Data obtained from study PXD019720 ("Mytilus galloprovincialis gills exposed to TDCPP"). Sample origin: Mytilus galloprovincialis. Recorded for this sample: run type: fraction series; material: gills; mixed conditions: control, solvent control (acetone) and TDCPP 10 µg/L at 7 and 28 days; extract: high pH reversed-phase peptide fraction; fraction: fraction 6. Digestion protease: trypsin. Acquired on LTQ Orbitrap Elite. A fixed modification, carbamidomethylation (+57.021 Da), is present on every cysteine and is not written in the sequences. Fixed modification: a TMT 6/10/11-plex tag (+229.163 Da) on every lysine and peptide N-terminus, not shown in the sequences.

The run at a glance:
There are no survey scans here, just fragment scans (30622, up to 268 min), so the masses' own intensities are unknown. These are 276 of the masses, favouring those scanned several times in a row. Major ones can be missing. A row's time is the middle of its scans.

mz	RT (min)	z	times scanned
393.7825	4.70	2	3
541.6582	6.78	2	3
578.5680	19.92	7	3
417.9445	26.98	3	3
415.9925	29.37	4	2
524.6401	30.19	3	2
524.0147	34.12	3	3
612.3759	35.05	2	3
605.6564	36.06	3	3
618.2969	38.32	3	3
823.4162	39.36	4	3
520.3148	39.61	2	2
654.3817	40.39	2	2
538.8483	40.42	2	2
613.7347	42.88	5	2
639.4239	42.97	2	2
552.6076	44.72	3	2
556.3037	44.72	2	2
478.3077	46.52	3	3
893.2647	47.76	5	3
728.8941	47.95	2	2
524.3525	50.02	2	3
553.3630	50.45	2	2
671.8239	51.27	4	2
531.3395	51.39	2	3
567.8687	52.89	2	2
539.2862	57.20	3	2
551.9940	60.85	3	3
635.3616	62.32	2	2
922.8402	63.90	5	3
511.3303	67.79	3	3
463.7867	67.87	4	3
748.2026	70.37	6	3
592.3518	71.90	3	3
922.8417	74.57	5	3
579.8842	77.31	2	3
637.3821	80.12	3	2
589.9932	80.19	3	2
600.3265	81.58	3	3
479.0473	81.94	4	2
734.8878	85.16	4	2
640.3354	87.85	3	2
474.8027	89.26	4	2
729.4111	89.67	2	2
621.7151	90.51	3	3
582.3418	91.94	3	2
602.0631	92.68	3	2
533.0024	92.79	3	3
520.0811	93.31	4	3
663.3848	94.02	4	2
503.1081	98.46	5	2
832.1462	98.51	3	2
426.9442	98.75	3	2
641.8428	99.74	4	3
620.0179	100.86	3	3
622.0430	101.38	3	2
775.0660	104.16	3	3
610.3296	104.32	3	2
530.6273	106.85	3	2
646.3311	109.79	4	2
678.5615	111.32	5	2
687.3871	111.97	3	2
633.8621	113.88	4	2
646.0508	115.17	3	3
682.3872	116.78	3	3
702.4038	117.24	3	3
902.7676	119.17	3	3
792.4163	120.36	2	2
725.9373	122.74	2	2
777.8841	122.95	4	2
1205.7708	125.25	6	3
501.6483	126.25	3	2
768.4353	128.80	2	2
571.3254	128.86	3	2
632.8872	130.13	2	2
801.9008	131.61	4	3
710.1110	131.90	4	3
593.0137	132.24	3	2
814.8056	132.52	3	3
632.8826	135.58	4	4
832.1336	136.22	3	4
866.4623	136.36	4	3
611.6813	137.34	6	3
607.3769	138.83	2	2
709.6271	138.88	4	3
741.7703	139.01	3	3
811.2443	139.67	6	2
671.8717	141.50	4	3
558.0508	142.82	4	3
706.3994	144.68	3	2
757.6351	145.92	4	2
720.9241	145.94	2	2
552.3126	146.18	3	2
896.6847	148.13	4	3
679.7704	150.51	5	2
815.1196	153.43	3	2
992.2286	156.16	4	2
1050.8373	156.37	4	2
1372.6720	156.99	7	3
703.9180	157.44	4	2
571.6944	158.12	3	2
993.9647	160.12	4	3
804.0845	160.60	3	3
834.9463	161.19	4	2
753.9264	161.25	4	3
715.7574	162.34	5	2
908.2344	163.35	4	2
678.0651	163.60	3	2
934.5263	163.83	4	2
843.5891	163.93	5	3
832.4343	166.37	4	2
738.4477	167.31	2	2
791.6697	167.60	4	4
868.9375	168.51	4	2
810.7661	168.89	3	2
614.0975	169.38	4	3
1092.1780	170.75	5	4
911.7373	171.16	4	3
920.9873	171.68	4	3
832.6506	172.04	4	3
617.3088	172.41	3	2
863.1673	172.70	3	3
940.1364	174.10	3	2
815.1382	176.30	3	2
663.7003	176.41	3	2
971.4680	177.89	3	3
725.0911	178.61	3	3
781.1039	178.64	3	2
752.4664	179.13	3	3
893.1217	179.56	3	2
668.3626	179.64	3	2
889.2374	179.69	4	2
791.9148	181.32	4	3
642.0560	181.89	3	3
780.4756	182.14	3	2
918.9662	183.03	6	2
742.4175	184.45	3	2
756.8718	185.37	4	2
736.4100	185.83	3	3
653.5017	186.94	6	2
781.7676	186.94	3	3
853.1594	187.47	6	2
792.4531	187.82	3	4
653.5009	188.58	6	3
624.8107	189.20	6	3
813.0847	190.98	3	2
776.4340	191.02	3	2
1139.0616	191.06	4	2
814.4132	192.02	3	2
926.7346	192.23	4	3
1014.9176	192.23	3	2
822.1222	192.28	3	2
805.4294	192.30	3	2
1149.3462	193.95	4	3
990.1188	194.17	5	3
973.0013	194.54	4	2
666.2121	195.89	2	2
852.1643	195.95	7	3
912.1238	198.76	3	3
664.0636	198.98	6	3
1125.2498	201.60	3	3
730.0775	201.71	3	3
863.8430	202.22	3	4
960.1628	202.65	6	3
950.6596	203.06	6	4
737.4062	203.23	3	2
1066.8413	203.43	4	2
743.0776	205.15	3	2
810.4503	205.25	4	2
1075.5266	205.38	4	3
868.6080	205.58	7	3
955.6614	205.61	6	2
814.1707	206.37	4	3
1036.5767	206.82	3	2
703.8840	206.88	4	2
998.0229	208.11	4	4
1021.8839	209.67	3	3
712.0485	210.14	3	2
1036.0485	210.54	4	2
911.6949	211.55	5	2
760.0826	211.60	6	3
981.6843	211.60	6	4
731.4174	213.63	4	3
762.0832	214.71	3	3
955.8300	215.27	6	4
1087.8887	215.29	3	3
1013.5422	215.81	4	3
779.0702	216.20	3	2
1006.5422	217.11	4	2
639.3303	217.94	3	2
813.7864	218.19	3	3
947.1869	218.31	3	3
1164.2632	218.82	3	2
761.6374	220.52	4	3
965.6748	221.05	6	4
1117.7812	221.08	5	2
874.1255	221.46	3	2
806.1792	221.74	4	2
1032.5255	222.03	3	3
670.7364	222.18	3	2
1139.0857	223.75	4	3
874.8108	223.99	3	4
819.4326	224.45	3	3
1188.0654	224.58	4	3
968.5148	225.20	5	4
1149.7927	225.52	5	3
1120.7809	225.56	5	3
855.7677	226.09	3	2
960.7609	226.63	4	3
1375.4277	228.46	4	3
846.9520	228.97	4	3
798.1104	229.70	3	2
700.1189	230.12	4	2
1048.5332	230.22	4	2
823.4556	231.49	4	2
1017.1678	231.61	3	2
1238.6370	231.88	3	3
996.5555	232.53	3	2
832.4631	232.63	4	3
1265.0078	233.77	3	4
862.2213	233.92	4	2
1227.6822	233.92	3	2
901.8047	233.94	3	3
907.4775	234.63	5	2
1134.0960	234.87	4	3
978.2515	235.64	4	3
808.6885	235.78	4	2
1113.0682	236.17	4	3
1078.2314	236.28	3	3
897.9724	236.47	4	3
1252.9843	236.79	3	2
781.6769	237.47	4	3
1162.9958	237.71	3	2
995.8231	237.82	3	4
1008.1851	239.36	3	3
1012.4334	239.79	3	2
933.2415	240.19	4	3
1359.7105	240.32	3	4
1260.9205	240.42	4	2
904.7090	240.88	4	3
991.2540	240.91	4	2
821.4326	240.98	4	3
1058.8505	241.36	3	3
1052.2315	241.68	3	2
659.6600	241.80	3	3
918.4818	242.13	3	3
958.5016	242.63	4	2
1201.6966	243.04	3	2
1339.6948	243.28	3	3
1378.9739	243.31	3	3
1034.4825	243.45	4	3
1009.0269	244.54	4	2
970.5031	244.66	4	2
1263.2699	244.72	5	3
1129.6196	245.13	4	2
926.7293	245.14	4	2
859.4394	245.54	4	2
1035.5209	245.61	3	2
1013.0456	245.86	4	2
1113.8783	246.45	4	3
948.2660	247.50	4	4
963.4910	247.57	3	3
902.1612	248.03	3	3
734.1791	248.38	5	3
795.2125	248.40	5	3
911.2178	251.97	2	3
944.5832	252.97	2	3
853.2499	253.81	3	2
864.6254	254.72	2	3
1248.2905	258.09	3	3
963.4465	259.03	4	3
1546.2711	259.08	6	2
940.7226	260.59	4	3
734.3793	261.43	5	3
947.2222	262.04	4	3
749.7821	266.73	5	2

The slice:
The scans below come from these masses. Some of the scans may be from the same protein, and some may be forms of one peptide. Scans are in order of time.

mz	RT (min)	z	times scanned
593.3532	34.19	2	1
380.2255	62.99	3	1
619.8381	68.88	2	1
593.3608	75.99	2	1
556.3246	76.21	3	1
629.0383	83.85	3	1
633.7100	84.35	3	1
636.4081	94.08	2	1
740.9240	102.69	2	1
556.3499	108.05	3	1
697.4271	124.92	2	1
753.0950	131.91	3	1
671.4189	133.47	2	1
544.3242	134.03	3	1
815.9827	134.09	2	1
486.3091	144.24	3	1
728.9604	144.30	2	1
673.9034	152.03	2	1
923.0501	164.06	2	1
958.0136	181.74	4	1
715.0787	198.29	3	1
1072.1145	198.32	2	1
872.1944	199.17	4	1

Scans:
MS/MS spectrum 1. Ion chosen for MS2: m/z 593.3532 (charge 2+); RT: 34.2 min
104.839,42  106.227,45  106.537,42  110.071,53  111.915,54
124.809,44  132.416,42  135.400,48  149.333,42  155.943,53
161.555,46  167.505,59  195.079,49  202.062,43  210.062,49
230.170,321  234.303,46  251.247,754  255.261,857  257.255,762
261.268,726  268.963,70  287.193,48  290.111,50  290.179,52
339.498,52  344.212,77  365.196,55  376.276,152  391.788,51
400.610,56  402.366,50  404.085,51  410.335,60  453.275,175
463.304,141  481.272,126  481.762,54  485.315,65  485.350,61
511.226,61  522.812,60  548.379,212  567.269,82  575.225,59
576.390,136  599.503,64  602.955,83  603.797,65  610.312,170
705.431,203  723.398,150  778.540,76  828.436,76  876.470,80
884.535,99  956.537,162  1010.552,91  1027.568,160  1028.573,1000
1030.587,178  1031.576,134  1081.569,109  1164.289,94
Fragment ions: 376.276 = y1, 463.304 = y2, 576.390 = y3, 705.431 = y4, 287.193 = b1, 344.212 = b2, 481.272 = b3, 610.312 = b4, 723.398 = b5, 453.275 = a3, 110.071 = immonium H, 230.170 = whole tag
Peptide matches:
1. GGHELSK (99%)
Source protein: superoxide dismutase (MGAL_10B067307, A0A8B6HN15)

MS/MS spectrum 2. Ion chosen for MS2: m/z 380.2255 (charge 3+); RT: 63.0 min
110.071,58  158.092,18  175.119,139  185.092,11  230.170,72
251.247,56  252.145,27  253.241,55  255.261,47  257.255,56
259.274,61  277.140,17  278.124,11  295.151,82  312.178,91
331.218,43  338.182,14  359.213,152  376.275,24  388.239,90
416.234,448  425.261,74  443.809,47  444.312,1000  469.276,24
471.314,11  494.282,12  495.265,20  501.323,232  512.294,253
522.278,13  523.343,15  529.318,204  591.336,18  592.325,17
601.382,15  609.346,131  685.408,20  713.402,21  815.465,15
Fragment ions: 175.119 = y1, 312.178 = y2, 425.261 = y3, 512.294 = y4, 609.346 = y5, 359.213 = b1, 416.234 = b2, 529.318 = b3, 713.402 = b5, 158.092 = y1-NH3, 295.151 = y2-NH3, 494.282 = y4-H2O, 495.265 = y4-NH3, 591.336 = y5-H2O, 592.325 = y5-NH3, 331.218 = a1, 388.239 = a2, 501.323 = a3, 685.408 = a5, 185.092 = internal PS, 338.182 = internal SIH, 110.071 = immonium H, 230.170 = whole tag
Peptide matches:
1. EGLPSIHR as its M+1 isotope (99%)
Source protein: Coiled-coil domain-containing protein 170 (MGAL_10B083858, A0A8B6BSQ3)

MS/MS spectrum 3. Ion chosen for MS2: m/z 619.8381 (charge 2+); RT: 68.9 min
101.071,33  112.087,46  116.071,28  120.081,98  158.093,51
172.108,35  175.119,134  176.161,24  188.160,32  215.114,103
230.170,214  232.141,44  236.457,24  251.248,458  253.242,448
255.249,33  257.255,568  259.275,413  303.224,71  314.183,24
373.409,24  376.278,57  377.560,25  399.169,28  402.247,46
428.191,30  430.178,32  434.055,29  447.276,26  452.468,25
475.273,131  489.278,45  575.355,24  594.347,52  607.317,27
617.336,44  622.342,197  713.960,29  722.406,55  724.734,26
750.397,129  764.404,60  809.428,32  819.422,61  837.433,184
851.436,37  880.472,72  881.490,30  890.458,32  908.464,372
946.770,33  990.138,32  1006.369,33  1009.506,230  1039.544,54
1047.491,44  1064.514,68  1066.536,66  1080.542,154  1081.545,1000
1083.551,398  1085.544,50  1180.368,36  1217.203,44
Fragment ions: 175.119 = y1, 232.141 = y2, 402.247 = y4, 489.278 = y5, 617.336 = y6, 764.404 = y7, 851.436 = y8, 475.273 = b3, 622.342 = b4, 750.397 = b5, 837.433 = b6, 908.464 = b7, 158.093 = y1-NH3, 215.114 = y2-NH3, 314.183 = y3-NH3, 819.422 = b6-H2O, 890.458 = b7-H2O, 303.224 = a1, 447.276 = a3, 594.347 = a4, 722.406 = a5, 880.472 = a7, 101.071 = immonium Q, 112.087 = immonium R-NH3, 120.081 = immonium F, 230.170 = whole tag
Peptide matches:
1. TGSFQSAVGR (99%)
Source protein: Coiled-coil domain-containing protein 170 (MGAL_10B083858, A0A8B6BSQ3)

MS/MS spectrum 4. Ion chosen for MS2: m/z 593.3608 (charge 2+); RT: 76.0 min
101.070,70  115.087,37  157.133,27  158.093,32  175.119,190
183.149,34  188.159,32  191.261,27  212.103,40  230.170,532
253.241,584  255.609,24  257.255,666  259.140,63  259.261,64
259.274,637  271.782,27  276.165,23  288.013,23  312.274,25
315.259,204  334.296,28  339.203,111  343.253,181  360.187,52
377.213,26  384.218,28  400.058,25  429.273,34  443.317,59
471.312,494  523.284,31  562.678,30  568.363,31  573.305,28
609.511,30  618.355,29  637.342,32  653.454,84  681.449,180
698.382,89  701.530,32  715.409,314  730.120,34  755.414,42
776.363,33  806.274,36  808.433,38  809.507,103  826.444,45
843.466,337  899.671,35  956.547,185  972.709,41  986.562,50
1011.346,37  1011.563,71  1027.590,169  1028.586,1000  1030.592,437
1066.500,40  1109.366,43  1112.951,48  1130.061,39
Fragment ions: 175.119 = y1, 276.165 = y2, 377.213 = y3, 618.355 = y5, 715.409 = y6, 843.466 = y7, 343.253 = b1, 471.312 = b2, 568.363 = b3, 681.449 = b4, 809.507 = b5, 158.093 = y1-NH3, 259.140 = y2-NH3, 360.187 = y3-NH3, 698.382 = y6-NH3, 826.444 = y7-NH3, 315.259 = a1, 443.317 = a2, 653.454 = a4, 339.203 = internal QPL, 101.070 = immonium Q, 230.170 = whole tag
Peptide matches:
1. IQPLQTTR (99%)
Source protein: EDR1/CTR1/ARMC3-like peptidase-like domain-containing protein (MGAL_10B053277, A0A8B6FWK6)

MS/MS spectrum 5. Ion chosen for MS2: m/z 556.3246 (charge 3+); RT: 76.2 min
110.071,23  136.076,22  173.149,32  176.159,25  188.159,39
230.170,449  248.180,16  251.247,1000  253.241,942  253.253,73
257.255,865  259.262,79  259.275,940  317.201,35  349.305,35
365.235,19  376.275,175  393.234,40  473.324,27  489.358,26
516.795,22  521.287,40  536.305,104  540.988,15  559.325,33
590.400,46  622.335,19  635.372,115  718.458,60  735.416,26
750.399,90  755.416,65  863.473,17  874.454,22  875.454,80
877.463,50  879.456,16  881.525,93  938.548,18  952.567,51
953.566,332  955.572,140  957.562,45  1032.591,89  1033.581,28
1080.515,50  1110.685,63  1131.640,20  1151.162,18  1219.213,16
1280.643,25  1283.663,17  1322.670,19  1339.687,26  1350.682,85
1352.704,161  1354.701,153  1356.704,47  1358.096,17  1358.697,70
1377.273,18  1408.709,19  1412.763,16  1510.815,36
Fragment ions: 376.275 = y1, 536.305 = y2, 635.372 = y3, 750.399 = y4, 863.473 = y5, 1032.591 = b5, 516.795 = b5++, 1131.640 = b6, 230.170 = whole tag
Peptide matches:
1. KGCIDVCK (90%)
Source protein: Dynein heavy chain, axonemal (MGAL_10B002920, A0A8B6BVQ6)

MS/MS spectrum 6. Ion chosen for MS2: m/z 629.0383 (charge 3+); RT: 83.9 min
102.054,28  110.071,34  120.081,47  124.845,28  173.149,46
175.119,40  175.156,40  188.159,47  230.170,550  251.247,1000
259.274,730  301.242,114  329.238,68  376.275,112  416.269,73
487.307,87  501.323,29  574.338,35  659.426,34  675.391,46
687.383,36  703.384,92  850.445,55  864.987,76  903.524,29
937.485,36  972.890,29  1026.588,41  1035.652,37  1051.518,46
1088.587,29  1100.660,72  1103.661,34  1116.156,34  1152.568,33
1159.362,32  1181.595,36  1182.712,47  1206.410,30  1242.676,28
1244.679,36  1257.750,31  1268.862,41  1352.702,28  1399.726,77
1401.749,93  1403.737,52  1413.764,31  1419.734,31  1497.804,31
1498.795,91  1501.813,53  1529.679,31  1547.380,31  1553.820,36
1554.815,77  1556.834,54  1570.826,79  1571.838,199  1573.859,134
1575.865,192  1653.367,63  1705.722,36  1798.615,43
Fragment ions: 376.275 = y1, 1035.652 = y5, 1182.712 = y6, 329.238 = b1, 416.269 = b2, 487.307 = b3, 574.338 = b4, 703.384 = b5, 850.445 = b6, 937.485 = b7, 1051.518 = b8, 1152.568 = b9, 301.242 = a1, 102.054 = immonium E, 120.081 = immonium F, 230.170 = whole tag
Peptide matches:
1. VSASEFSNTKK (99%)
Source protein: a variant or close relative of EF-hand domain-containing protein (MGAL_10B022822, A0A8B6HUJ9)

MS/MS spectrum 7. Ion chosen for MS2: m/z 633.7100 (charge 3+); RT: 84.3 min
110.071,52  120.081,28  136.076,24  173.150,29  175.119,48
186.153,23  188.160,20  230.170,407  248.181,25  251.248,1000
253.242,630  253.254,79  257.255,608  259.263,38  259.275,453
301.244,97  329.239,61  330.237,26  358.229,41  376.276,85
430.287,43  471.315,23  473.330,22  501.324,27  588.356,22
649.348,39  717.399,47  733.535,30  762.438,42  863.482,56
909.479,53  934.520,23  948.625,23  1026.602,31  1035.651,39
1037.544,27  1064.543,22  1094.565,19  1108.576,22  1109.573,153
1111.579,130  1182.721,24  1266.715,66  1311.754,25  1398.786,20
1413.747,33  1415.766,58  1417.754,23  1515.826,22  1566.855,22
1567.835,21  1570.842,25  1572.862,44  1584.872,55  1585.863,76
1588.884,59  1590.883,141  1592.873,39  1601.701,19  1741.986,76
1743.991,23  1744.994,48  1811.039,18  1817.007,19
Fragment ions: 376.276 = y1, 733.535 = y2, 948.625 = y4, 1035.651 = y5, 1182.721 = y6, 329.239 = b1, 430.287 = b2, 501.324 = b3, 588.356 = b4, 717.399 = b5, 301.244 = a1, 473.330 = a3, 120.081 = immonium F, 230.170 = whole tag
Peptide matches:
1. VTASEFSNTKK (90%)
Source protein: EF-hand domain-containing protein (MGAL_10B022822, A0A8B6HUJ9)

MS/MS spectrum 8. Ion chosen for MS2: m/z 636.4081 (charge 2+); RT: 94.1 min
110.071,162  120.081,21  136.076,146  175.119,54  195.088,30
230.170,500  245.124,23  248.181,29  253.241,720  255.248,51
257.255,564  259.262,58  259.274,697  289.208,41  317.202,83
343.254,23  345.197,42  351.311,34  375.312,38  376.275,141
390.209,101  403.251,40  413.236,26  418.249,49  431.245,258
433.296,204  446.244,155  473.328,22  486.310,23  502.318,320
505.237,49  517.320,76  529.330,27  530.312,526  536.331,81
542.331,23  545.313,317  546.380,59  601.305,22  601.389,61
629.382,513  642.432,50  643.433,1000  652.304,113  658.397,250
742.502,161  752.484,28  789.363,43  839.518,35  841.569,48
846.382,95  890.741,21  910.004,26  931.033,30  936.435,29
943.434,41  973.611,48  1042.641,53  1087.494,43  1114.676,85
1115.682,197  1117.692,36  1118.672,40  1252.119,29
Fragment ions: 376.275 = y1, 433.296 = y2, 546.380 = y3, 643.433 = y4, 742.502 = y5, 841.569 = y6, 317.202 = b1, 431.245 = b2, 530.312 = b3, 629.382 = b4, 839.518 = b6, 413.236 = b2-H2O, 289.208 = a1, 403.251 = a2, 502.318 = a3, 601.389 = a4, 230.170 = whole tag
Peptide matches:
1. SNVVPIGK (99%)
Source protein: EDR1/CTR1/ARMC3-like peptidase-like domain-containing protein (MGAL_10B053277, A0A8B6FWK6)

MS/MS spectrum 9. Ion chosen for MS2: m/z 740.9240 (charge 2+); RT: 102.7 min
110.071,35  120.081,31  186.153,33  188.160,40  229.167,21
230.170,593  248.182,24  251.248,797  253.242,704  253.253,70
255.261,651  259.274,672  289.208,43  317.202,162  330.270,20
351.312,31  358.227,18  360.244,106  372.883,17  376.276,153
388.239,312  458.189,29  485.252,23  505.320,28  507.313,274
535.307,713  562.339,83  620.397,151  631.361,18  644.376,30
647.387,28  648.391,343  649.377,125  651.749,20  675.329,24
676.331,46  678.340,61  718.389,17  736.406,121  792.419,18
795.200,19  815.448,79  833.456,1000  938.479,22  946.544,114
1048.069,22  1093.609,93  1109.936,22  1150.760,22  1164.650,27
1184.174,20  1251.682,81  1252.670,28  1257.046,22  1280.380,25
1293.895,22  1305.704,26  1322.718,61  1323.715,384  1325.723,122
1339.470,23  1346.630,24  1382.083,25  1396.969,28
Fragment ions: 376.276 = y1, 505.320 = y2, 562.339 = y3, 649.377 = y4, 736.406 = y5, 833.456 = y6, 946.544 = y7, 1093.609 = y8, 1164.650 = y9, 317.202 = b1, 388.239 = b2, 535.307 = b3, 648.391 = b4, 631.361 = y4-H2O, 718.389 = y5-H2O, 815.448 = y6-H2O, 289.208 = a1, 360.244 = a2, 507.313 = a3, 620.397 = a4, 458.189 = internal PSSGE, 120.081 = immonium F, 230.170 = whole tag
Peptide matches:
1. SAFLPSSGEK (99%)
Source protein: Cilia-and flagella-associated protein 96 (MGAL_10B017616, A0A8B6EGF0)

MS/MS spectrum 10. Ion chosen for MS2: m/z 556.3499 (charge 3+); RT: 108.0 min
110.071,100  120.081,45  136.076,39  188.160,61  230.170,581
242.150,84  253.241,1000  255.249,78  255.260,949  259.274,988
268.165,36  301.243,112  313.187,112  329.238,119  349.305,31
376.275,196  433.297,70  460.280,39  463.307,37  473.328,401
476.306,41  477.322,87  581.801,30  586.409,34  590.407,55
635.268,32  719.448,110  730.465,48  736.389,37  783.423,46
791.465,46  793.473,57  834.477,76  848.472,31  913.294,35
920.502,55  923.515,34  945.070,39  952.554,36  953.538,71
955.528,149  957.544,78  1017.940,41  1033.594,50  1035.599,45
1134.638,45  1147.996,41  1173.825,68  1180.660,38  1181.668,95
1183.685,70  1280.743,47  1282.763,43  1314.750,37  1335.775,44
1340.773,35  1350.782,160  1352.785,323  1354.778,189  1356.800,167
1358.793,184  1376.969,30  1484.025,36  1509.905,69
Fragment ions: 376.275 = y1, 477.322 = y2, 590.407 = y3, 719.448 = y4, 834.477 = y5, 329.238 = b1, 476.306 = b2, 301.243 = a1, 120.081 = immonium F, 230.170 = whole tag
Peptide matches:
1. VFKDELTK (90%)
Source protein: Coiled-coil domain-containing protein 170 (MGAL_10B083858, A0A8B6BSQ3)

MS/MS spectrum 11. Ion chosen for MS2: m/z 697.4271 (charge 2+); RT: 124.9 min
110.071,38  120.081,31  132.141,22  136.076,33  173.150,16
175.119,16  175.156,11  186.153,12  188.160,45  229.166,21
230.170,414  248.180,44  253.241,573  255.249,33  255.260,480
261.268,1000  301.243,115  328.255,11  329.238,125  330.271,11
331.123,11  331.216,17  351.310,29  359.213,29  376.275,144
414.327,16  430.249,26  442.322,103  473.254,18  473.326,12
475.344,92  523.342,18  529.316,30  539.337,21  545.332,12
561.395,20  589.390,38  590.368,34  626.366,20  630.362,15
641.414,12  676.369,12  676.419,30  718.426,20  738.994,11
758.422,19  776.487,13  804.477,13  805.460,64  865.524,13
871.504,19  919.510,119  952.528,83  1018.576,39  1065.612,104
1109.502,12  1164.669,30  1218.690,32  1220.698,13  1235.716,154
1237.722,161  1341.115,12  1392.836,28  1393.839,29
Fragment ions: 376.275 = y1, 475.344 = y2, 590.368 = y3, 718.426 = y4, 805.460 = y5, 952.528 = y6, 1065.612 = y7, 329.238 = b1, 442.322 = b2, 589.390 = b3, 676.419 = b4, 804.477 = b5, 919.510 = b6, 1018.576 = b7, 301.243 = a1, 414.327 = a2, 561.395 = a3, 776.487 = a5, 1393.839 = prec, 331.123 = internal SQD, 120.081 = immonium F, 230.170 = whole tag
Peptide matches:
1. VLFSQDVK (99%)
Source protein: Ig-like domain-containing protein (MGAL_10B015536, A0A8B6GLX4)

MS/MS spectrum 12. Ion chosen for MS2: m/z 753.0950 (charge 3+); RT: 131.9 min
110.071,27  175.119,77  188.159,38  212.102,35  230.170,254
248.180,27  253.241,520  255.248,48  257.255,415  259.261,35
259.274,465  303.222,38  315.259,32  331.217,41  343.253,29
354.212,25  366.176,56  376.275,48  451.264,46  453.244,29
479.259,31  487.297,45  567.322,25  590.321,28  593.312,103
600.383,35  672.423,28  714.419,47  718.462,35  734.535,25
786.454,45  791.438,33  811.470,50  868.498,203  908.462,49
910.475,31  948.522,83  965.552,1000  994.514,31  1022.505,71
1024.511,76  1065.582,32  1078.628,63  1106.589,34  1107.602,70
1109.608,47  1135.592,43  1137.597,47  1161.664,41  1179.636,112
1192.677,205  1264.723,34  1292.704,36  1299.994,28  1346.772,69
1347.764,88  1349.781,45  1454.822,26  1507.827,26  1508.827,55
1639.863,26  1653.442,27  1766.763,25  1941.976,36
Fragment ions: 175.119 = y1, 487.297 = y4, 600.383 = y5, 714.419 = y6, 811.470 = y7, 868.498 = y8, 965.552 = y9, 1078.628 = y10, 1192.677 = y11, 331.217 = b1, 593.312 = b3, 1065.582 = b5, 1179.636 = b6, 590.321 = b6++, 1292.704 = b7, 948.522 = y9-NH3, 1639.863 = b11-H2O, 303.222 = a1, 1264.723 = a7, 366.176 = internal PGPN, 479.259 = internal PGPNI, 230.170 = whole tag
Peptide matches:
1. TFDKDNIPGPNIAQIR (99%)
Source protein: Dynein heavy chain, axonemal (MGAL_10B002920, A0A8B6BVQ6)

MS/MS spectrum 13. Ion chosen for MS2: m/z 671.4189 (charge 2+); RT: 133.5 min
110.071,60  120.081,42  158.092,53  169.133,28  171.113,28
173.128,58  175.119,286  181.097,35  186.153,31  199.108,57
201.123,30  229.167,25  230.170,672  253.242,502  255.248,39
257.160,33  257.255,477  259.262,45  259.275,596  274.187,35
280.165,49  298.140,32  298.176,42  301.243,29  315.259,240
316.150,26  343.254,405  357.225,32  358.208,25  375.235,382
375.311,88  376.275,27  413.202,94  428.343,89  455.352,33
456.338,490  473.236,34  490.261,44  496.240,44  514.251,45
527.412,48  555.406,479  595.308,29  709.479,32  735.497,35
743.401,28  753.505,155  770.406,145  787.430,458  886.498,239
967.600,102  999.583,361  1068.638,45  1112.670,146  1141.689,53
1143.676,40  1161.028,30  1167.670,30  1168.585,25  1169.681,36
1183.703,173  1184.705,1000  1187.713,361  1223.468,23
Fragment ions: 175.119 = y1, 274.187 = y2, 375.235 = y3, 490.261 = y4, 787.430 = y7, 886.498 = y8, 999.583 = y9, 343.254 = b1, 456.338 = b2, 555.406 = b3, 753.505 = b5, 967.600 = b7, 158.092 = y1-NH3, 257.160 = y2-NH3, 357.225 = y3-H2O, 358.208 = y3-NH3, 473.236 = y4-NH3, 770.406 = y7-NH3, 735.497 = b5-H2O, 315.259 = a1, 428.343 = a2, 527.412 = a3, 171.113 = internal PT-CO, 173.128 = internal TV-CO, 181.097 = internal PT-H2O, 199.108 = internal PT, 201.123 = internal TV, 280.165 = internal VPT-H2O, 298.140 = internal TVD-H2O, 298.176 = internal VPT, 316.150 = internal TVD, 413.202 = internal PTVD, 514.251 = internal PTVDT, 230.170 = whole tag
Peptide matches:
1. IIVPTVDTVR (50%)
2. LIVPTVDTVR (50%)
Source protein: Dynein heavy chain, axonemal (MGAL_10B002920, A0A8B6BVQ6)

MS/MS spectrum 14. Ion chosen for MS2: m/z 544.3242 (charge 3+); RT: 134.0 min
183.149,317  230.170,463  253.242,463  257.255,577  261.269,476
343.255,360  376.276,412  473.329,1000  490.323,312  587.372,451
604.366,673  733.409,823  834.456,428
Fragment ions: 376.276 = y1, 473.329 = y2, 587.372 = y3, 343.255 = b1, 490.323 = b2, 604.366 = b3, 733.409 = b4, 834.456 = b5, 230.170 = whole tag
Peptide matches:
1. LFNETPINPK (99%)
Source protein: Coatomer subunit gamma (MGAL_10B001934, A0A8B6BSR2)

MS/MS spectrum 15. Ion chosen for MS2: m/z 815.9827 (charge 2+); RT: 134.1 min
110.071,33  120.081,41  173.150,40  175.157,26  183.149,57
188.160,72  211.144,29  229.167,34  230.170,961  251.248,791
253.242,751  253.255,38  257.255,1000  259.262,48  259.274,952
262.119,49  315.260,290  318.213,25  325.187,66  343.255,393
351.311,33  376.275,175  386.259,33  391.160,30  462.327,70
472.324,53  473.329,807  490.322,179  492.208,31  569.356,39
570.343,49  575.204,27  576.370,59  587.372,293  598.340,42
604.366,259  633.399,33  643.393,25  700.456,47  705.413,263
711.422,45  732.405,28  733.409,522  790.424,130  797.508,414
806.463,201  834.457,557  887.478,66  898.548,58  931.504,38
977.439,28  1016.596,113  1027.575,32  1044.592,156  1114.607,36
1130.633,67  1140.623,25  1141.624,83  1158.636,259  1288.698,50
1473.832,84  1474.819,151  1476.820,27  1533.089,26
The same neutral mass as scan 14, in a different charge state and at about the same time. Shared peaks include that scan's b1, b2, b3, b4, b5, y1, y2 and y3.
Fragment ions: 376.275 = y1, 473.329 = y2, 587.372 = y3, 700.456 = y4, 797.508 = y5, 898.548 = y6, 1288.698 = y9, 343.255 = b1, 490.322 = b2, 604.366 = b3, 733.409 = b4, 834.457 = b5, 931.504 = b6, 1044.592 = b7, 1158.636 = b8, 569.356 = y3-H2O, 570.343 = y3-NH3, 1027.575 = b7-NH3, 1140.623 = b8-H2O, 315.260 = a1, 462.327 = a2, 576.370 = a3, 705.413 = a4, 806.463 = a5, 1016.596 = a7, 1130.633 = a8, 183.149 = internal PI-CO, 211.144 = internal PI, 262.119 = internal FN, 325.187 = internal PIN, 391.160 = internal FNE, 492.208 = internal FNET, 120.081 = immonium F, 230.170 = whole tag
Peptide matches:
1. LFNETPINPK (99%)
Source protein: Coatomer subunit gamma (MGAL_10B001934, A0A8B6BSR2)

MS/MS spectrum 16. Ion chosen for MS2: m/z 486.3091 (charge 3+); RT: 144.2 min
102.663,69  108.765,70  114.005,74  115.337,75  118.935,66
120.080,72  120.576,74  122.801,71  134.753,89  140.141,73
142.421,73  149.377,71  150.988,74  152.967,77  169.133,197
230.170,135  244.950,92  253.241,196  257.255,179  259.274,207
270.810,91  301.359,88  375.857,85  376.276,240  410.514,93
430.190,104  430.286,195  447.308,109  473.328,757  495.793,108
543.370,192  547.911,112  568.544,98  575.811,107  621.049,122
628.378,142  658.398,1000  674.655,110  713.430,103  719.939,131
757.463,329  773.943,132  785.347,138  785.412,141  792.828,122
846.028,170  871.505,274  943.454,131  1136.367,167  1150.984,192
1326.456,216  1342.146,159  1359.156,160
Fragment ions: 376.276 = y1, 473.328 = y2, 430.286 = b2, 543.370 = b3, 658.398 = b4, 757.463 = b5, 871.505 = b6, 230.170 = whole tag
Peptide matches:
1. SIIDVNLPK (99%)
Source protein: Dynein heavy chain, axonemal (MGAL_10B002920, A0A8B6BVQ6)

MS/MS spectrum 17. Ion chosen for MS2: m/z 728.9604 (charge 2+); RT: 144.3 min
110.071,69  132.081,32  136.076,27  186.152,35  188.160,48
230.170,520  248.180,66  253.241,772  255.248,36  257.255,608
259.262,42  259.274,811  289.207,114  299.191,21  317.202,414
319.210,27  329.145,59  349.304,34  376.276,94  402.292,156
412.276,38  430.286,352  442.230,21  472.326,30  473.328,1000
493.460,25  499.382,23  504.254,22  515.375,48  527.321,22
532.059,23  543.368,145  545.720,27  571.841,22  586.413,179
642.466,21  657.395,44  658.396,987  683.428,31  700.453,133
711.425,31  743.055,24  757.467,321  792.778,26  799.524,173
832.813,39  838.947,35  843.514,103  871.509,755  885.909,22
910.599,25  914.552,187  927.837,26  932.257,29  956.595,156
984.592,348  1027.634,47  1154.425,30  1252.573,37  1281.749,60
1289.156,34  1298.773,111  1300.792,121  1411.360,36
Same neutral mass as scan 16, at another charge and at about the same time. The peaks in common include scan 16's b2, b3, b4, b5, b6, y1 and y2.
Fragment ions: 376.276 = y1, 473.328 = y2, 586.413 = y3, 700.453 = y4, 799.524 = y5, 914.552 = y6, 1027.634 = y7, 317.202 = b1, 430.286 = b2, 543.368 = b3, 658.396 = b4, 757.467 = b5, 871.509 = b6, 984.592 = b7, 683.428 = y4-NH3, 412.276 = b2-H2O, 289.207 = a1, 402.292 = a2, 515.375 = a3, 843.514 = a6, 956.595 = a7, 329.145 = internal DVN, 442.230 = internal IDVN, 230.170 = whole tag
Peptide matches:
1. SIIDVNLPK (99%)
Source protein: Dynein heavy chain, axonemal (MGAL_10B002920, A0A8B6BVQ6)

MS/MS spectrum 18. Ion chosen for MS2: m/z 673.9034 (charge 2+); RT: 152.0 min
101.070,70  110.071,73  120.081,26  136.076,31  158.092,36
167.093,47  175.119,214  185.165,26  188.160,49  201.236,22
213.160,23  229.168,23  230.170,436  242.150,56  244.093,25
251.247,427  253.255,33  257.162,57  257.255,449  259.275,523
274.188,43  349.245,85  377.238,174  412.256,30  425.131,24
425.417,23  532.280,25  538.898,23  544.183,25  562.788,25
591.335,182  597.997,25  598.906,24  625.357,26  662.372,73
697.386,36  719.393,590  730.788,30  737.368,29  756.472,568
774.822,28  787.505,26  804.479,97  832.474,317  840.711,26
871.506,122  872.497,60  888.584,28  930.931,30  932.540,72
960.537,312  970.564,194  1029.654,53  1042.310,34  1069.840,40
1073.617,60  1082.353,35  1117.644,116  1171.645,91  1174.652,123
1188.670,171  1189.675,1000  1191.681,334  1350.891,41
Fragment ions: 175.119 = y1, 274.188 = y2, 756.472 = y7, 871.506 = y8, 970.564 = y9, 377.238 = b1, 591.335 = b3, 662.372 = b4, 719.393 = b5, 832.474 = b6, 960.537 = b7, 1073.617 = b8, 158.092 = y1-NH3, 257.162 = y2-NH3, 349.245 = a1, 804.479 = a6, 932.540 = a7, 242.150 = internal AGL, 244.093 = internal DAG, 412.256 = internal GLQL, 101.070 = immonium Q, 120.081 = immonium F, 230.170 = whole tag
Peptide matches:
1. FVDAGLQLVR (99%)
Source protein: Dynein heavy chain, axonemal (MGAL_10B002920, A0A8B6BVQ6)

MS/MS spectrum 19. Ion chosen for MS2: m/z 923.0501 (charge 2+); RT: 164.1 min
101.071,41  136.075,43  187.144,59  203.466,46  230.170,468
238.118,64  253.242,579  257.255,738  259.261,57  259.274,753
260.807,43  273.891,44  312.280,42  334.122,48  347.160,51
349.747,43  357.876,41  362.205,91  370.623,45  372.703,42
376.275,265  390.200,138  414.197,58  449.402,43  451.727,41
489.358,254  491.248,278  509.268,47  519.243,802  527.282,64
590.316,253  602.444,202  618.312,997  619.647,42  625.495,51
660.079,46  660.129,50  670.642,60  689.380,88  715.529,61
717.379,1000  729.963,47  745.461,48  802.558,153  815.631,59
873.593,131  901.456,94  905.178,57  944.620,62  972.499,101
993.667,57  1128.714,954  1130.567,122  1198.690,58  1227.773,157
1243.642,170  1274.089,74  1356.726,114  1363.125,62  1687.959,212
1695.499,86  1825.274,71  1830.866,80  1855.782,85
Fragment ions: 376.275 = y1, 489.358 = y2, 602.444 = y3, 715.529 = y4, 802.558 = y5, 873.593 = y6, 944.620 = y7, 1128.714 = y9, 1227.773 = y10, 390.200 = b1, 519.243 = b2, 618.312 = b3, 717.379 = b4, 901.456 = b6, 972.499 = b7, 1130.567 = b9, 1243.642 = b10, 1356.726 = b11, 362.205 = a1, 491.248 = a2, 590.316 = a3, 689.380 = a4, 414.197 = internal PSAAS, 527.282 = internal PSAASL, 230.170 = whole tag
Peptide matches:
1. CEVVPSAASLLIK (99%)
Source protein: Large ribosomal subunit protein uL11 (MGAL_10B088256, A0A8B6CEW5)

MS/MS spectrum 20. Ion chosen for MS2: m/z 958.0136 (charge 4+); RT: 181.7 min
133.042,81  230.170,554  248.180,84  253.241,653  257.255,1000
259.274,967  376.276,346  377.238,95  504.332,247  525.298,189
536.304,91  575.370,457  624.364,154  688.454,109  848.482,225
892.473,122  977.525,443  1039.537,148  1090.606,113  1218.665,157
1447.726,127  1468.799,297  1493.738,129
Fragment ions: 376.276 = y1, 504.332 = y2, 575.370 = y3, 688.454 = y4, 848.482 = y5, 977.525 = y6, 1090.606 = y7, 1218.665 = y8, 1447.726 = y10, 377.238 = b1, 1468.799 = b8, 133.042 = immonium C(cam), 230.170 = whole tag
Peptide matches:
1. FFTKDELEPCKDAINDQLECLAQK (90%)
Source protein: Uncharacterized protein (MGAL_10B063965, A0A8B6E9W8)
Probably mixed in: SAHVFFTEACPDELFNELCK (3+, m/z 958.14): 525.298 = b3, 536.304 = y2, 624.364 = b4, 892.473 = y5, 1039.537 = y6, 1493.738 = y10

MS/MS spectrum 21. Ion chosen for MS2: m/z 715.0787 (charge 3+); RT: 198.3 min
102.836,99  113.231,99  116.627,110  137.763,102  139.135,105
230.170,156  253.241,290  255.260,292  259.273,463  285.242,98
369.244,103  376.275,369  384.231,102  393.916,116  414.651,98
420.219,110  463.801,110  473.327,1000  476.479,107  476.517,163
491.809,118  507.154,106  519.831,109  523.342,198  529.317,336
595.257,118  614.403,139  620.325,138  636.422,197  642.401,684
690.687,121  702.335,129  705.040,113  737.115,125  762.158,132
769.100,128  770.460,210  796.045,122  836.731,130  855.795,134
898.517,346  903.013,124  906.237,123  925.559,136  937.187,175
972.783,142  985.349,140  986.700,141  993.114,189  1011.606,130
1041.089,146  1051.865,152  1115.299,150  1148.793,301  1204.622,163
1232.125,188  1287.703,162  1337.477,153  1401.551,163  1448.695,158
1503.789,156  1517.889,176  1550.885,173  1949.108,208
Fragment ions: 376.275 = y1, 473.327 = y2, 529.317 = b3, 642.401 = b4, 770.460 = b5, 898.517 = b6, 1011.606 = b7, 614.403 = a4, 230.170 = whole tag
Peptide matches:
1. DALIQQLVSMENVPK (99%)
Source protein: Coiled-coil domain-containing protein 170 (MGAL_10B083858, A0A8B6BSQ3)

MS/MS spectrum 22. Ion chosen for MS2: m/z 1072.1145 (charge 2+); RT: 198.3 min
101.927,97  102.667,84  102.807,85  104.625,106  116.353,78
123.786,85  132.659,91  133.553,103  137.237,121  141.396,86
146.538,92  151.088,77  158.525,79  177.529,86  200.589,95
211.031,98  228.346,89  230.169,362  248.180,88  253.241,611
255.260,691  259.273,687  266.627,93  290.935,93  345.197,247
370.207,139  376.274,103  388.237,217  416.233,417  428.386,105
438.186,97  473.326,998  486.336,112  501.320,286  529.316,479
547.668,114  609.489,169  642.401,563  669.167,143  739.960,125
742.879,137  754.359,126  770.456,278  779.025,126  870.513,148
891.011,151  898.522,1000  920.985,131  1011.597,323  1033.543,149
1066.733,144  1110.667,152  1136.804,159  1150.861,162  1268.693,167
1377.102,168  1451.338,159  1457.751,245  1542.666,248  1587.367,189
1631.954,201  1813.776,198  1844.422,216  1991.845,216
The same neutral mass as scan 21, at another charge and at about the same time. The peaks in common include scan 21's b3, b4, b5, b6, b7, y1 and y2.
Fragment ions: 376.274 = y1, 473.326 = y2, 1033.543 = y7, 345.197 = b1, 416.233 = b2, 529.316 = b3, 642.401 = b4, 770.456 = b5, 898.522 = b6, 1011.597 = b7, 1110.667 = b8, 891.011 = y14-H2O++, 388.237 = a2, 501.320 = a3, 370.207 = internal IQQ, 230.169 = whole tag
Peptide matches:
1. DALIQQLVSMENVPK (99%)
Source protein: Coiled-coil domain-containing protein 170 (MGAL_10B083858, A0A8B6BSQ3)

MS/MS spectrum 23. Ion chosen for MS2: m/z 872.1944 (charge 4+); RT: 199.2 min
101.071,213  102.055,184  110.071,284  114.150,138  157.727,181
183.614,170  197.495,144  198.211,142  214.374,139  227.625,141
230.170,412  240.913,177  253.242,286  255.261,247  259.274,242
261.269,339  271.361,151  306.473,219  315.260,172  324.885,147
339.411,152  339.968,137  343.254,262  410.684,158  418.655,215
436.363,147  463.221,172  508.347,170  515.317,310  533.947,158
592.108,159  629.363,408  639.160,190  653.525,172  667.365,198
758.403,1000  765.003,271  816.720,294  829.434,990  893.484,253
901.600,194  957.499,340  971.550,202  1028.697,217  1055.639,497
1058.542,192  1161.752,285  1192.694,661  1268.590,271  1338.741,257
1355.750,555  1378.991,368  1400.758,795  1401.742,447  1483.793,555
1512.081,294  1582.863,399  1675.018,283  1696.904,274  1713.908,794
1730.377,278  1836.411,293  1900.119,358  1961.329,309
Fragment ions: 1055.639 = y9, 1192.694 = y10, 1355.750 = y11, 1483.793 = y12, 1582.863 = y13, 1713.908 = y14, 515.317 = b2, 629.363 = b3, 758.403 = b4, 829.434 = b5, 957.499 = b6, 1338.741 = y11-NH3, 1696.904 = y14-NH3, 101.071 = immonium Q, 102.055 = immonium E, 110.071 = immonium H, 230.170 = whole tag
Peptide matches:
1. WVNEAQEAVSSDNIMVQYHALGLLYHIR (90%)
Source protein: Coatomer subunit gamma (MGAL_10B001934, A0A8B6BSR2)

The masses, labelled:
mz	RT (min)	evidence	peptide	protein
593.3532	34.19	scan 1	GGHELSK	superoxide dismutase (A0A8B6HN15)
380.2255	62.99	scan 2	EGLPSIHR as its M+1 isotope	Coiled-coil domain-containing protein 170 (A0A8B6BSQ3)
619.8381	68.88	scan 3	TGSFQSAVGR	Coiled-coil domain-containing protein 170 (A0A8B6BSQ3)
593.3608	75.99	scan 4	IQPLQTTR	EDR1/CTR1/ARMC3-like peptidase-like domain-containing protein (A0A8B6FWK6)
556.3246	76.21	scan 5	KGCIDVCK	Dynein heavy chain, axonemal (A0A8B6BVQ6)
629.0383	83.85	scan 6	VSASEFSNTKK	a variant or close relative of EF-hand domain-containing protein (A0A8B6HUJ9)
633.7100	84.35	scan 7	VTASEFSNTKK	EF-hand domain-containing protein (A0A8B6HUJ9)
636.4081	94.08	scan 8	SNVVPIGK	EDR1/CTR1/ARMC3-like peptidase-like domain-containing protein (A0A8B6FWK6)
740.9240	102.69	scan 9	SAFLPSSGEK	Cilia-and flagella-associated protein 96 (A0A8B6EGF0)
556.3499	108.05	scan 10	VFKDELTK	Coiled-coil domain-containing protein 170 (A0A8B6BSQ3)
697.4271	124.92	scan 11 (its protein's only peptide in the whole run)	VLFSQDVK	Ig-like domain-containing protein (A0A8B6GLX4) (rests on one peptide)
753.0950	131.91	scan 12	TFDKDNIPGPNIAQIR	Dynein heavy chain, axonemal (A0A8B6BVQ6)
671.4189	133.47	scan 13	IIVPTVDTVR (I or L uncertain)	Dynein heavy chain, axonemal (A0A8B6BVQ6)
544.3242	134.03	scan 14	LFNETPINPK	Coatomer subunit gamma (A0A8B6BSR2)
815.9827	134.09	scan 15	LFNETPINPK	Coatomer subunit gamma (A0A8B6BSR2)
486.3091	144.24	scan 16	SIIDVNLPK	Dynein heavy chain, axonemal (A0A8B6BVQ6)
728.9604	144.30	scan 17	SIIDVNLPK	Dynein heavy chain, axonemal (A0A8B6BVQ6)
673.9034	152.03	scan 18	FVDAGLQLVR	Dynein heavy chain, axonemal (A0A8B6BVQ6)
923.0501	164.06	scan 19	CEVVPSAASLLIK	Large ribosomal subunit protein uL11 (A0A8B6CEW5)
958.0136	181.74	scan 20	FFTKDELEPCKDAINDQLECLAQK	Uncharacterized protein (A0A8B6E9W8)
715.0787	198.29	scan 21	DALIQQLVSMENVPK	Coiled-coil domain-containing protein 170 (A0A8B6BSQ3)
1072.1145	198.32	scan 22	DALIQQLVSMENVPK	Coiled-coil domain-containing protein 170 (A0A8B6BSQ3)
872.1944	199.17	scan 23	WVNEAQEAVSSDNIMVQYHALGLLYHIR	Coatomer subunit gamma (A0A8B6BSR2)

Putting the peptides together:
- Scans 2, 3, 10, 21 and 22: 4 peptides of Coiled-coil domain-containing protein 170 (MGAL_10B083858, A0A8B6BSQ3). These scans cover residues 11-18, 96-103, 105-119 and 215-224 of its 861 residues.
- Scans 4 and 8: 2 peptides of EDR1/CTR1/ARMC3-like peptidase-like domain-containing protein (MGAL_10B053277, A0A8B6FWK6). These scans cover residues 750-757 and 798-805 of its 887 residues.
- Scans 5, 12, 13, 16, 17 and 18: 5 peptides of Dynein heavy chain, axonemal (MGAL_10B002920, A0A8B6BVQ6). These scans cover residues 1522-1530, 1780-1789, 1939-1948, 2518-2525 and 2745-2760 of its 3340 residues.
- Scans 6 and 7: 2 peptides of EF-hand domain-containing protein (MGAL_10B022822, A0A8B6HUJ9) or of its close relatives.
- Scans 14, 15 and 23: 2 peptides of Coatomer subunit gamma (MGAL_10B001934, A0A8B6BSR2). These scans cover residues 33-42 and 177-204 of its 874 residues.